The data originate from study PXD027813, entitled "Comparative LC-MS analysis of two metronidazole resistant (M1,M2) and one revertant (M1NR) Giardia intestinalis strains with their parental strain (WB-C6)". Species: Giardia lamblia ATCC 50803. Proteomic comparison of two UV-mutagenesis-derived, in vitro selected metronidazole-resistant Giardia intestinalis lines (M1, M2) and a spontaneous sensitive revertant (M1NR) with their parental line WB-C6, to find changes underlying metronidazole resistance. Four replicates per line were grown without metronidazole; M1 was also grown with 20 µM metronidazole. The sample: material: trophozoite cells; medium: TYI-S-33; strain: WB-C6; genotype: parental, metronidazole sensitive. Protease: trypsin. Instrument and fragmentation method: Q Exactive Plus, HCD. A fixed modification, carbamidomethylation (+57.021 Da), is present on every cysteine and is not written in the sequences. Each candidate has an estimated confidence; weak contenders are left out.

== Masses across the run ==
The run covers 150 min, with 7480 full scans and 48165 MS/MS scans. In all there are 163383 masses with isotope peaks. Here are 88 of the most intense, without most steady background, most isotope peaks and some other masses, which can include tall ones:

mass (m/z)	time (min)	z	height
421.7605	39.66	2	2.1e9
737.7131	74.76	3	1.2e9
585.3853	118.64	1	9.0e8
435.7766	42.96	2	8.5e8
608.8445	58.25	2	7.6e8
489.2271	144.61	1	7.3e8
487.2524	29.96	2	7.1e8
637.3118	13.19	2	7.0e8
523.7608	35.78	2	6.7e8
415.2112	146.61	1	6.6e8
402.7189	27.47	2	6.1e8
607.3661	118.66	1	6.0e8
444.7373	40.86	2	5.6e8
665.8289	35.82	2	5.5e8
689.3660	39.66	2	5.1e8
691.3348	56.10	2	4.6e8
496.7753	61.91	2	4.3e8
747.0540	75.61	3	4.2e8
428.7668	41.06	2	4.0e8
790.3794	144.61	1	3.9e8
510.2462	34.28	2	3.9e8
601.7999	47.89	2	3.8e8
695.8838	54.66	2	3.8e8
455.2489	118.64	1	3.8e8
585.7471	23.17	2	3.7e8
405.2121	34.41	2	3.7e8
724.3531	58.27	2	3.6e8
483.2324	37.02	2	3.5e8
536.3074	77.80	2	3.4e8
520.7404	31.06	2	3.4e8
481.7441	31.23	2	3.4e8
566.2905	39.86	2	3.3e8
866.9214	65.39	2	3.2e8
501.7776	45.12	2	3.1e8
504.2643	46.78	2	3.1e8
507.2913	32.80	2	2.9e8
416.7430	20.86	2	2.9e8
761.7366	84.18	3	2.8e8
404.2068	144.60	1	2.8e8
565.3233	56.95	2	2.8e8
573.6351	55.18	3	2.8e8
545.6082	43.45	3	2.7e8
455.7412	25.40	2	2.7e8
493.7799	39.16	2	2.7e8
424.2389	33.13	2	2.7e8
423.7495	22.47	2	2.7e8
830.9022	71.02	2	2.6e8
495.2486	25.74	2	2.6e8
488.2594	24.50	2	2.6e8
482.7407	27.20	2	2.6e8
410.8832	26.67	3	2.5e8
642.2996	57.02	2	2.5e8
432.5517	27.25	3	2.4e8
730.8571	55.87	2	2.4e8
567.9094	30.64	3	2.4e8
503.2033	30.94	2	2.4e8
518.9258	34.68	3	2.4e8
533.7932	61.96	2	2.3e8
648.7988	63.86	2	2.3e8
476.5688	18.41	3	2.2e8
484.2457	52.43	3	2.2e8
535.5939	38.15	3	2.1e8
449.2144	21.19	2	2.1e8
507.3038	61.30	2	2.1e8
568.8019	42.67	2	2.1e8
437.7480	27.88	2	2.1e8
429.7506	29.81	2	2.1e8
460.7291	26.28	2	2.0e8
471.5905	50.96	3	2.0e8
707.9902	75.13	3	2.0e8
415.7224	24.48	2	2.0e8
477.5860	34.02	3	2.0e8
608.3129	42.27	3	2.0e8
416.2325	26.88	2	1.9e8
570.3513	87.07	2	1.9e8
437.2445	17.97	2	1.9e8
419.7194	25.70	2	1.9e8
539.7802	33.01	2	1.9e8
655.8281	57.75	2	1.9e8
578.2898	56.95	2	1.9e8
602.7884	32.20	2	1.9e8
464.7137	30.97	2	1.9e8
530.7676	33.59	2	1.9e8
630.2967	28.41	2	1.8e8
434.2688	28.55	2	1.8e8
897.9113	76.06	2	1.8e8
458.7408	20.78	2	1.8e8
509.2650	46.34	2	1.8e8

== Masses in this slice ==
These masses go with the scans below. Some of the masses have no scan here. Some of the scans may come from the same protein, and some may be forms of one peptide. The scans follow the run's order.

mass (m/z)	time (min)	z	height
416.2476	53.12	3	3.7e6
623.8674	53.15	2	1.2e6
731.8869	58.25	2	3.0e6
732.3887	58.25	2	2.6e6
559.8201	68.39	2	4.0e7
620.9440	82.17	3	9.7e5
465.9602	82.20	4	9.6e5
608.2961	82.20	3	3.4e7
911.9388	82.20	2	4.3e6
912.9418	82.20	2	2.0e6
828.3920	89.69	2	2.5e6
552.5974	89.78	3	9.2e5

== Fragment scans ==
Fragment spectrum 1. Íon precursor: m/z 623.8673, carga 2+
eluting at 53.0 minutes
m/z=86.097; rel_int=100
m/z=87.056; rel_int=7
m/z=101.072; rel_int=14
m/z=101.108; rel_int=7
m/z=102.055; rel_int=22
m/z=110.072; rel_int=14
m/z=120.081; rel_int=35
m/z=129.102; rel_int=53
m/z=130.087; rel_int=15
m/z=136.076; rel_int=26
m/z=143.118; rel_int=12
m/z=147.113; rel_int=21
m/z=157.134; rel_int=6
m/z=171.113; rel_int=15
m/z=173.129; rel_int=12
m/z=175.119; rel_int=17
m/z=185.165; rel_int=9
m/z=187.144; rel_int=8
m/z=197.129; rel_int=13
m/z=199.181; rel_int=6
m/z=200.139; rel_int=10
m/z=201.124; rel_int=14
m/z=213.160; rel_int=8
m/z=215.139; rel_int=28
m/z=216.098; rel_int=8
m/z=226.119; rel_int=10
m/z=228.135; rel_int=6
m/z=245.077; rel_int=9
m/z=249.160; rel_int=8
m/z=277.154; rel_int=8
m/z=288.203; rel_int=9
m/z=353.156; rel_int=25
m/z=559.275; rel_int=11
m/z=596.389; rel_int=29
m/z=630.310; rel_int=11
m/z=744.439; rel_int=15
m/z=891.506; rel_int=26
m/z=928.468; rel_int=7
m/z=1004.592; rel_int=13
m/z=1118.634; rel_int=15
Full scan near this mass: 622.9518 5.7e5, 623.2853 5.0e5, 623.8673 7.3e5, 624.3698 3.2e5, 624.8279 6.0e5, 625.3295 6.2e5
Proposed peptides:
1. KNIFGNVVTVR [99%]
From: pyruvate dehydrogenase (NADP(+)) (GL50803_00114609, E2RTZ1)
Peaks accounted for: L/I immonium 86.097; N immonium 87.056; a1 101.108; F immonium 120.081; y1 175.119; b2-NH3 226.119; y7 744.439; y8 891.506; y9 1004.592; y10 1118.634

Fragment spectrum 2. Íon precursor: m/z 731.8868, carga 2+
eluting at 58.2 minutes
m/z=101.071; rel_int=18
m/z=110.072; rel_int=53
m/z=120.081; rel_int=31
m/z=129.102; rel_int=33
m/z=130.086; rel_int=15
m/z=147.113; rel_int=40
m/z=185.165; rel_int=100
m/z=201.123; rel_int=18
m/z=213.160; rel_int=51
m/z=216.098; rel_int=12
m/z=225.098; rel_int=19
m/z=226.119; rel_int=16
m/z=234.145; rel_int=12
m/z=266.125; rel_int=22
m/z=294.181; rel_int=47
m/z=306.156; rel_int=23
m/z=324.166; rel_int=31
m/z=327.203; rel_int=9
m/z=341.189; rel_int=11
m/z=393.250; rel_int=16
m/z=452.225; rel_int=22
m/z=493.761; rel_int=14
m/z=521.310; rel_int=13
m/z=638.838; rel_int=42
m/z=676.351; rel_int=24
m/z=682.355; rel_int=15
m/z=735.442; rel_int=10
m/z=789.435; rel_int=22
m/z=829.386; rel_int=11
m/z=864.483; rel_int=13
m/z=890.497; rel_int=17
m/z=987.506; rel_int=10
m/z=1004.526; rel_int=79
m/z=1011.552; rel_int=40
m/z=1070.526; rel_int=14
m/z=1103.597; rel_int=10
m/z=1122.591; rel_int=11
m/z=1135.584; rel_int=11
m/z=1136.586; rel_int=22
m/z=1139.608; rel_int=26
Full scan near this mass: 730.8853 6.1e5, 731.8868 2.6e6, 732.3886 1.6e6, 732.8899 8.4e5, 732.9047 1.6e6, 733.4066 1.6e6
Proposed peptides:
1. VSHQFETIQVFK [99%]
From: pyruvate dehydrogenase (NADP(+)) (GL50803_00114609, E2RTZ1)
Peaks accounted for: Q immonium 101.071; H immonium 110.072; F immonium 120.081; y1-H2O 129.102; y1-NH3 130.086; y1 147.113; internal SH 225.098; internal HQ 266.125; y2 294.181; b3-H2O 306.156; b3 324.166; y3 393.250; b4 452.225; y4 521.310; y10^2+ 638.838; y11^2+ 682.355; y6 735.442; b7 829.386; y7 864.483; y8 1011.552; b9 1070.526; y9-NH3 1122.591; y9 1139.608

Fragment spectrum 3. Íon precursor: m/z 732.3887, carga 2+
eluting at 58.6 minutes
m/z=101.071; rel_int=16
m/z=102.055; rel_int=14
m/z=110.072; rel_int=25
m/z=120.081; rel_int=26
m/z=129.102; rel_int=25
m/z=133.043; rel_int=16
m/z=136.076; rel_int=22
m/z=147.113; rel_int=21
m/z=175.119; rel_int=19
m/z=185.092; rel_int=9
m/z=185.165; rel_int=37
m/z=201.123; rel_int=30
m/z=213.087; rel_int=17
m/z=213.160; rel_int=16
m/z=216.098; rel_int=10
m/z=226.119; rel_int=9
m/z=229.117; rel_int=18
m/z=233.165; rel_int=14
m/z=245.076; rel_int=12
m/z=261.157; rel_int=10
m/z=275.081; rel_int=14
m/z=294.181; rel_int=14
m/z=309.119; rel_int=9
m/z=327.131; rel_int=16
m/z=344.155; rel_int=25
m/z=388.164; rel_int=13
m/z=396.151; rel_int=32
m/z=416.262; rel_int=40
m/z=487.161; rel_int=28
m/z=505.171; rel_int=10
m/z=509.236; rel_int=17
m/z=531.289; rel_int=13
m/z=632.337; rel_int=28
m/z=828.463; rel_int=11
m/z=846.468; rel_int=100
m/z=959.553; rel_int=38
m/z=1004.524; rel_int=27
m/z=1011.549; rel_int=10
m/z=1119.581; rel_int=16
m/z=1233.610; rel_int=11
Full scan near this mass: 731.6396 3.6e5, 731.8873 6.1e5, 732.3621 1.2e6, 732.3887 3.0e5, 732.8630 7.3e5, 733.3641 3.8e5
Proposed peptides:
1. VSHQFETIQVFK as its M+1 isotope [60%]
From: pyruvate dehydrogenase (NADP(+)) (GL50803_00114609, E2RTZ1), if the peptide is right
Peaks accounted for: Q immonium 101.071; E immonium 102.055; H immonium 110.072; F immonium 120.081; y1-H2O 129.102; y1 147.113; y2 294.181; y7-H2O 846.468; y8 1011.549

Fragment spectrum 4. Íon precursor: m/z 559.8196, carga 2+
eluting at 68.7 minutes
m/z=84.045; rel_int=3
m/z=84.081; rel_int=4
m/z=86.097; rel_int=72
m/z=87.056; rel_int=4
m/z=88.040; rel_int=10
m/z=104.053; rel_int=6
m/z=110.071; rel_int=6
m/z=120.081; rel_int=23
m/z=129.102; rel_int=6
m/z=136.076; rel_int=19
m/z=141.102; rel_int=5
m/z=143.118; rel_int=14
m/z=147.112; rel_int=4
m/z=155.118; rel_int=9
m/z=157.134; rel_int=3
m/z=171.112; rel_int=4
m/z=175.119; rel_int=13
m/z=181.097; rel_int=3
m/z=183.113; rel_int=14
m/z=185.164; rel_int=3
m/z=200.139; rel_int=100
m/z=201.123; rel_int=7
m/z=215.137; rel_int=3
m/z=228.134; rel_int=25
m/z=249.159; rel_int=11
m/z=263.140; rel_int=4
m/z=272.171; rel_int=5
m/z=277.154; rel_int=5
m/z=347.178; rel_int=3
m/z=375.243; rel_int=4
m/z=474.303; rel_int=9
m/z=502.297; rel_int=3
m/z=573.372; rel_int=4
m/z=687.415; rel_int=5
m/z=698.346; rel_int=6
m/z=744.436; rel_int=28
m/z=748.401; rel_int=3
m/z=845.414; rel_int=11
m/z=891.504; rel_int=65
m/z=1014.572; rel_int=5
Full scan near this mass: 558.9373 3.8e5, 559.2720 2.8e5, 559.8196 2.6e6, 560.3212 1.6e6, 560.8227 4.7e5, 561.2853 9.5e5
Compared with scan 1, this peptide measures about 128.10 Da lighter. Recurring here: that scan's y1, y7 and y8.
Proposed peptides:
1. NIFGNVVTVR [99%]
From: pyruvate dehydrogenase (NADP(+)) (GL50803_00114609, E2RTZ1)
Peaks accounted for: L/I immonium 86.097; a1 87.056; F immonium 120.081; y1 175.119; internal VT-H2O 183.113; a2 200.139; internal VT 201.123; b2 228.134; y4 474.303; y5 573.372; y6 687.415; y7 744.436; y8 891.504

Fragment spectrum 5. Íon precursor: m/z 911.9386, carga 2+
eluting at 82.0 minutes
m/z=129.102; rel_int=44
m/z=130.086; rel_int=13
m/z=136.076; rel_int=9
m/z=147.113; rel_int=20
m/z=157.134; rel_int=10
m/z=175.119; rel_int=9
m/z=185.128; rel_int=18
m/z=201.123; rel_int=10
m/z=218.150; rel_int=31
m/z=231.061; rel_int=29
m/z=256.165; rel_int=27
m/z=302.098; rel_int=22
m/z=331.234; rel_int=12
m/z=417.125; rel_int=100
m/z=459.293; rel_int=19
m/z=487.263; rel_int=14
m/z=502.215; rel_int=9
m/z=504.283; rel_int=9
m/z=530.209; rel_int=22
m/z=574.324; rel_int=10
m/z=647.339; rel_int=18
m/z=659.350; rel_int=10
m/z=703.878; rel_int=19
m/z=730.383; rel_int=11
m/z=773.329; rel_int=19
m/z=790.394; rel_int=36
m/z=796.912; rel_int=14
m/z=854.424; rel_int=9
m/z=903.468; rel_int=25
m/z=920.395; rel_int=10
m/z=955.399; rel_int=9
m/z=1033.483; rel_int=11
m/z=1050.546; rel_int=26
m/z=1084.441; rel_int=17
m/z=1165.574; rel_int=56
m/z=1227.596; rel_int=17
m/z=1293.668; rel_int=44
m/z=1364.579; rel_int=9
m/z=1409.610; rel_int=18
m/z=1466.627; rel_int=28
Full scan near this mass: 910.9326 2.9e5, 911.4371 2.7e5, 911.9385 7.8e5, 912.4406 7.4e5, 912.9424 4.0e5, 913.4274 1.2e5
Proposed peptides:
1. DDADIKDFLSEDQLAK [99%]
From: pyruvate dehydrogenase (NADP(+)) (GL50803_00114609, E2RTZ1)
Peaks accounted for: y1-H2O 129.102; y1-NH3 130.086; y1 147.113; internal LA-CO 157.134; internal LA 185.128; y2-NH3 201.123; y2 218.150; b2 231.061; b3 302.098; y3 331.234; b4 417.125; y4 459.293; a5 502.215; internal IKDF 504.283; b5 530.209; y5 574.324; y11^2+ 647.339; y12^2+ 703.878; b7 773.329; y7 790.394; y14^2+ 796.912; y15^2+ 854.424; b8 920.395; b9 1033.483; y9 1050.546; y10 1165.574; y11 1293.668; b12 1364.579

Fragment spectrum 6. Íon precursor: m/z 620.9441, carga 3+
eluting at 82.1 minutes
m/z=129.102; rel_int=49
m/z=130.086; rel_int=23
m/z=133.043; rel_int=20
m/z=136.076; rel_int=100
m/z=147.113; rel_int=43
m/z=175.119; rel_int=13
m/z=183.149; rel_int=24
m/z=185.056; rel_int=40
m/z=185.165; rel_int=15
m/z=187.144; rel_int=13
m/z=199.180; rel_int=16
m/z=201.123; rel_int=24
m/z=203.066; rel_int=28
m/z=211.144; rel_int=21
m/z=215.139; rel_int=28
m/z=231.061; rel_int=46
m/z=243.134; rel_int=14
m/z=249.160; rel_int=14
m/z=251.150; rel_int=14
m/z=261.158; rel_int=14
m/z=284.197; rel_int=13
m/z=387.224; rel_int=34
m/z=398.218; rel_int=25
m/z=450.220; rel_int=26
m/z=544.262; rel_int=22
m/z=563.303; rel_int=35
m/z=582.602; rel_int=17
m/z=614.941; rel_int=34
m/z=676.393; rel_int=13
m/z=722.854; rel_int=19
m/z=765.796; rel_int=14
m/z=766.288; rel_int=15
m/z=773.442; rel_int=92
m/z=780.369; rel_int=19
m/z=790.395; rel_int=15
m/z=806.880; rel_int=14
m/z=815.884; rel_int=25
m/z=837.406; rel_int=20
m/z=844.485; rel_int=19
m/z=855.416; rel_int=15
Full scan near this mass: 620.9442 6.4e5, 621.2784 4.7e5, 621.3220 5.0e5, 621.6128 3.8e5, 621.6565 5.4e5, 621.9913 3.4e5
Proposed peptides:
1. DDADIKDFLSEDQLAK + a calcium ion in place of two protons (+37.947 Da) (site open) [40%]
From: pyruvate dehydrogenase (NADP(+)) (GL50803_00114609, E2RTZ1), if the peptide is right
Peaks accounted for: y1-H2O 129.102; y1-NH3 130.086; y1 147.113; y2-NH3 201.123; a2 203.066; b2 231.061; y14^3+ 544.262; y15^3+ 582.602; precursor-H2O^3+ 614.941; y12^2+ 722.854; b13^2+ 765.796; y13^2+ 780.369; y14-H2O^2+ 806.880; y14^2+ 815.884

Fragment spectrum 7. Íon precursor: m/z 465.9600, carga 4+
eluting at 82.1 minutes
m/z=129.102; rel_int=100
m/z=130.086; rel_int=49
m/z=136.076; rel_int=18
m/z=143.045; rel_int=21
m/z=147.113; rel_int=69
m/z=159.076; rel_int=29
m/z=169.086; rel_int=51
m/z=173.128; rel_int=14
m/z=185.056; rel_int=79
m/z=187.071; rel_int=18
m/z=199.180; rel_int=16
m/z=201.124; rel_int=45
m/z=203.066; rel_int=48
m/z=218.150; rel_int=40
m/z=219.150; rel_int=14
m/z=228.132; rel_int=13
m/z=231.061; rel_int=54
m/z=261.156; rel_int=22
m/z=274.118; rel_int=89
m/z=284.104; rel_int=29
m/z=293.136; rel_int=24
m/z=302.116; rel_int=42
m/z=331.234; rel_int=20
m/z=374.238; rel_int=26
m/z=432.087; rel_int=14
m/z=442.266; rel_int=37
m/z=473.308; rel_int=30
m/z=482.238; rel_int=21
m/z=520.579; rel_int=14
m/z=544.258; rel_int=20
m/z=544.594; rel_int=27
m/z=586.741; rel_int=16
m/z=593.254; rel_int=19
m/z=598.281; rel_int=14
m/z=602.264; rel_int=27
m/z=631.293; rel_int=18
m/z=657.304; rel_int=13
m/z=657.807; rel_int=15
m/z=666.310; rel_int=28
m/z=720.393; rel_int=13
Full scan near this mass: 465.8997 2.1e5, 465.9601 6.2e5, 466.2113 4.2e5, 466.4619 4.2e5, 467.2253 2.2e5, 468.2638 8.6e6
Compared with scan 5, this peptide measures about 37.95 Da heavier. The peaks in common include that scan's b2, y1, y2 and y3. Shifted by that mass, divided by the ion's charge: that scan's y11^2+ to 666.310.
Proposed peptides:
1. DDADIKDFLSEDQLAK and a calcium ion in place of two protons (+37.947 Da), position not fixed by the fragments [90%]
From: pyruvate dehydrogenase (NADP(+)) (GL50803_00114609, E2RTZ1)
Peaks accounted for: y1-H2O 129.102; y1-NH3 130.086; y1 147.113; internal DA-CO 159.076; internal DA 187.071; y2-NH3 201.124; a2 203.066; y2 218.150; b2 231.061; y3 331.234; y4-NH3 442.266; y12^3+ 482.238; y13^3+ 520.579; y14^3+ 544.258; y14^3+ 13C 544.594; y10-H2O^2+ 593.254; y10^2+ 602.264; y11-H2O^2+ 657.304; y11-H2O^2+ 13C 657.807; y11^2+ 666.310

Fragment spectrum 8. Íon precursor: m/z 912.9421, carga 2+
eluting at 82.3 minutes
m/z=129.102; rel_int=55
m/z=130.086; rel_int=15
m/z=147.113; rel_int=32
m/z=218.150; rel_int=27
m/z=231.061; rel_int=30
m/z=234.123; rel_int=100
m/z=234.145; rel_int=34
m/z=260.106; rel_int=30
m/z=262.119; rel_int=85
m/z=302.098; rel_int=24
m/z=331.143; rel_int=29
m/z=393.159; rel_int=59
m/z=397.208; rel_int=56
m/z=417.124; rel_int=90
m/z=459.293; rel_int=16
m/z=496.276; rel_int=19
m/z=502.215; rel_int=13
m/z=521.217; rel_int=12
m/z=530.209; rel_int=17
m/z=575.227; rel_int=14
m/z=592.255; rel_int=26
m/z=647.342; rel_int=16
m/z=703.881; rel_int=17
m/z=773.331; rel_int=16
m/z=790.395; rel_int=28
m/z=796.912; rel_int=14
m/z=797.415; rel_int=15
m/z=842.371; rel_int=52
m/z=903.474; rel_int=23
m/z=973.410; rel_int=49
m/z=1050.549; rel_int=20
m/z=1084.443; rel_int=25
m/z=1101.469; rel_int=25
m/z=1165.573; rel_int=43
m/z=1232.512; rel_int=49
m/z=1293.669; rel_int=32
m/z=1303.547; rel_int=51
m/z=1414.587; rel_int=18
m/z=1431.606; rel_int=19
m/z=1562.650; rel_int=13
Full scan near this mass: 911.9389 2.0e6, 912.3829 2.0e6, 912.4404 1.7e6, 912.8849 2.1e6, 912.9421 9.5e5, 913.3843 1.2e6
Proposed peptides:
1. DDADIKDFLSEDQLAK as its M+2 isotope [99%]
From: pyruvate dehydrogenase (NADP(+)) (GL50803_00114609, E2RTZ1)
Peaks accounted for: y1-H2O 129.102; y1-NH3 130.086; y1 147.113; y2 218.150; b2 231.061; b3 302.098; b4 417.124; y4 459.293; a5 502.215; b5 530.209; y11^2+ 647.342; y12^2+ 703.881; b7 773.331; y7 790.395; y14^2+ 796.912; y14^2+ 13C 797.415; y8 903.474; y9 1050.549; y10 1165.573; y11 1293.669

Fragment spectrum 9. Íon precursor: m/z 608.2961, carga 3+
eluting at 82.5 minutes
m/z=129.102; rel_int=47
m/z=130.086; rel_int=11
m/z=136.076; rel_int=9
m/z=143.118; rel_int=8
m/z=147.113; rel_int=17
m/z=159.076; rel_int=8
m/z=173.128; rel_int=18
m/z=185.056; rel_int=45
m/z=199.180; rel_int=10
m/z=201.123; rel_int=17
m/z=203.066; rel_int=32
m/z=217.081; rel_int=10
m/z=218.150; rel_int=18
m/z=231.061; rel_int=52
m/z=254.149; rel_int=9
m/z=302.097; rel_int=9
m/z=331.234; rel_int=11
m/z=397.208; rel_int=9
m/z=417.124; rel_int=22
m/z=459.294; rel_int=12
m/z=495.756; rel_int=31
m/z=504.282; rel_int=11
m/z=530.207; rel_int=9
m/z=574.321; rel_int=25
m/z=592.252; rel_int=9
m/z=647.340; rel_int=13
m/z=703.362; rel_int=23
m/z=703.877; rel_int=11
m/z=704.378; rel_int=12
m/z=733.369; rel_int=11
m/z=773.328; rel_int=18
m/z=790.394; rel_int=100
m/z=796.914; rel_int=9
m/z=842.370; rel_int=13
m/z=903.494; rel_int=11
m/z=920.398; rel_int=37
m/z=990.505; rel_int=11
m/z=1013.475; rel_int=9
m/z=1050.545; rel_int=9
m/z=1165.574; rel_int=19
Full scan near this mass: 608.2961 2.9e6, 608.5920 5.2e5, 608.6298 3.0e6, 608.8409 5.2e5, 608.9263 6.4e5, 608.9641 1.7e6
The same neutral mass as scan 5, at another charge. The peaks in common include scan 5's y4, y5, y7, y9, y10, y11^2+, y12^2+ and y14^2+.
Proposed peptides:
1. DDADIKDFLSEDQLAK [99%]
From: pyruvate dehydrogenase (NADP(+)) (GL50803_00114609, E2RTZ1)
Peaks accounted for: y1-H2O 129.102; y1-NH3 130.086; y1 147.113; y2-NH3 201.123; a2 203.066; internal SE 217.081; y2 218.150; b2 231.061; b3 302.097; y3 331.234; b4 417.124; y4 459.294; internal IKDF 504.282; b5 530.207; y5 574.321; y11^2+ 647.340; y6 703.362; y12^2+ 703.877; y12^2+ 13C 704.378; b7 773.328; y7 790.394; y14^2+ 796.914; b8 920.398; y9 1050.545; y10 1165.574

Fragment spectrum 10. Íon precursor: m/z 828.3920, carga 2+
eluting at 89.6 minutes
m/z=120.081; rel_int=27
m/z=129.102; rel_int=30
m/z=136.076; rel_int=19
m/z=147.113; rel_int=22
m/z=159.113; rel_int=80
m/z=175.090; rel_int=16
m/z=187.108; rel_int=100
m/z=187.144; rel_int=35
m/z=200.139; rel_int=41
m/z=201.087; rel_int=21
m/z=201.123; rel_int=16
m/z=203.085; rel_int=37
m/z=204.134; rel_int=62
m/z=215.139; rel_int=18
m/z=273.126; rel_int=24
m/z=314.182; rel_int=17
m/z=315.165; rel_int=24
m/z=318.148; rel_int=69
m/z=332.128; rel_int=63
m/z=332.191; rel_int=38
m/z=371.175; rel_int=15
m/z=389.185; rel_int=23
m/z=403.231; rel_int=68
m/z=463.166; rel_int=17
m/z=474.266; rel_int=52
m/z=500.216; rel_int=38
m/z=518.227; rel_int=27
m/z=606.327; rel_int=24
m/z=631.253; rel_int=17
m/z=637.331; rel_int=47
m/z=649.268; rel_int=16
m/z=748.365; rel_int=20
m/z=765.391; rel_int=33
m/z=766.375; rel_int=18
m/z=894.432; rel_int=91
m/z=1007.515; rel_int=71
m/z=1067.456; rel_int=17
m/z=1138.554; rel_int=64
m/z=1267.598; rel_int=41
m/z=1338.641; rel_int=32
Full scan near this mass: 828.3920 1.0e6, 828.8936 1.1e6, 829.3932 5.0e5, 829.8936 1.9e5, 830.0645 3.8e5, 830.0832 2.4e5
Proposed peptides:
1. SVMAEMIEQYAAQGK [99%]
From: pyruvate dehydrogenase (NADP(+)) (GL50803_00114609, E2RTZ1)
Peaks accounted for: y1-H2O 129.102; Y immonium 136.076; y1 147.113; a2 159.113; internal MA-CO 175.090; b2 187.108; internal AE 201.087; internal MA 203.085; y2 204.134; y3-H2O 314.182; y3-NH3 315.165; b3 318.148; internal MAE 332.128; y3 332.191; b4-H2O 371.175; b4 389.185; y4 403.231; internal MAEM 463.166; y5 474.266; b5-H2O 500.216; b5 518.227; b6-H2O 631.253; y6 637.331; b6 649.268; y7-NH3 748.365; y7 765.391; y8 894.432; y9 1007.515; y10 1138.554; y11 1267.598; y12 1338.641

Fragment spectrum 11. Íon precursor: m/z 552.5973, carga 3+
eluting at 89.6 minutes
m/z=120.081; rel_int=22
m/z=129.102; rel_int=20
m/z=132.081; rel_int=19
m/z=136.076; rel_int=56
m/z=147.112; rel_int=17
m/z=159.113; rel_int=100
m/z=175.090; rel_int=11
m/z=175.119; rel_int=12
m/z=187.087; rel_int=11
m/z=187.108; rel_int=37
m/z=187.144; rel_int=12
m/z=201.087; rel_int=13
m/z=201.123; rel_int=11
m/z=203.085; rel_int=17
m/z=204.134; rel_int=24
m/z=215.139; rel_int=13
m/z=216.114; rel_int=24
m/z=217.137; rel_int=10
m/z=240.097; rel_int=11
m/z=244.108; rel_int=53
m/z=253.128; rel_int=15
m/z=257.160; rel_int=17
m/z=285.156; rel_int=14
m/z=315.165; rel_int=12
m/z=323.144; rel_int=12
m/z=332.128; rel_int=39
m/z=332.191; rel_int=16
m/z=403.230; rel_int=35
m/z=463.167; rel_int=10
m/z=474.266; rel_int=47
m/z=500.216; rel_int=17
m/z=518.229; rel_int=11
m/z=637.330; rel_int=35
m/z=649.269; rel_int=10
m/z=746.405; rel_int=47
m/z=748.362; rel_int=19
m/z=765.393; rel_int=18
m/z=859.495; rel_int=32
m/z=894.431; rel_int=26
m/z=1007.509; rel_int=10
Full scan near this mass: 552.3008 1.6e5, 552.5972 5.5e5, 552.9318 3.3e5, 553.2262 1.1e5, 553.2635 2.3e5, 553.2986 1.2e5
Same neutral mass as scan 10, in a different charge state and at about the same time. The peaks in common include that scan's y2, y3, y4, y5, y6, y7, y8 and y9.
Proposed peptides:
1. SVMAEMIEQYAAQGK [99%]
From: pyruvate dehydrogenase (NADP(+)) (GL50803_00114609, E2RTZ1)
Peaks accounted for: y1-H2O 129.102; Y immonium 136.076; y1 147.112; a2 159.113; internal MA-CO 175.090; b2 187.108; internal AE 201.087; internal MA 203.085; y2 204.134; y3-NH3 315.165; internal MAE 332.128; y3 332.191; y4 403.230; internal MAEM 463.167; y5 474.266; b5-H2O 500.216; b5 518.229; y6 637.330; b6 649.269; y7-NH3 748.362; y7 765.393; y8 894.431; y9 1007.509

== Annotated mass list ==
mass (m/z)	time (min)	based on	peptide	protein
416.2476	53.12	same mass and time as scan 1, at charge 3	KNIFGNVVTVR	pyruvate dehydrogenase (NADP(+)) (E2RTZ1)
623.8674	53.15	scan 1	KNIFGNVVTVR	pyruvate dehydrogenase (NADP(+)) (E2RTZ1)
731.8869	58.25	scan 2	VSHQFETIQVFK	pyruvate dehydrogenase (NADP(+)) (E2RTZ1)
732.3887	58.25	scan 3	VSHQFETIQVFK as its M+1 isotope (uncertain)	pyruvate dehydrogenase (NADP(+)) (E2RTZ1), if the peptide is right
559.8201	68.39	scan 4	NIFGNVVTVR	pyruvate dehydrogenase (NADP(+)) (E2RTZ1)
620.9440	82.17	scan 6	DDADIKDFLSEDQLAK and a calcium ion in place of two protons (+37.947 Da), position not fixed by the fragments (only a guess)	pyruvate dehydrogenase (NADP(+)) (E2RTZ1), if the peptide is right
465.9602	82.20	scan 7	DDADIKDFLSEDQLAK with a calcium ion in place of two protons (+37.947 Da) (unlocalised)	pyruvate dehydrogenase (NADP(+)) (E2RTZ1)
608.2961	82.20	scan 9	DDADIKDFLSEDQLAK	pyruvate dehydrogenase (NADP(+)) (E2RTZ1)
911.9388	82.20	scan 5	DDADIKDFLSEDQLAK	pyruvate dehydrogenase (NADP(+)) (E2RTZ1)
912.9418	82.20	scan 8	DDADIKDFLSEDQLAK as its M+2 isotope	pyruvate dehydrogenase (NADP(+)) (E2RTZ1)
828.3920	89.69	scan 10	SVMAEMIEQYAAQGK	pyruvate dehydrogenase (NADP(+)) (E2RTZ1)
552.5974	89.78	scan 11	SVMAEMIEQYAAQGK	pyruvate dehydrogenase (NADP(+)) (E2RTZ1)

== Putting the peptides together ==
- Scans 1, 2, 4, 5, 7, 8, 9, 10 and 11: 5 peptides of pyruvate dehydrogenase (NADP(+)) (GL50803_00114609, E2RTZ1). These scans cover residues 39-64 and 181-208 of its 1253 residues. Scans 3 and 6 may belong here too.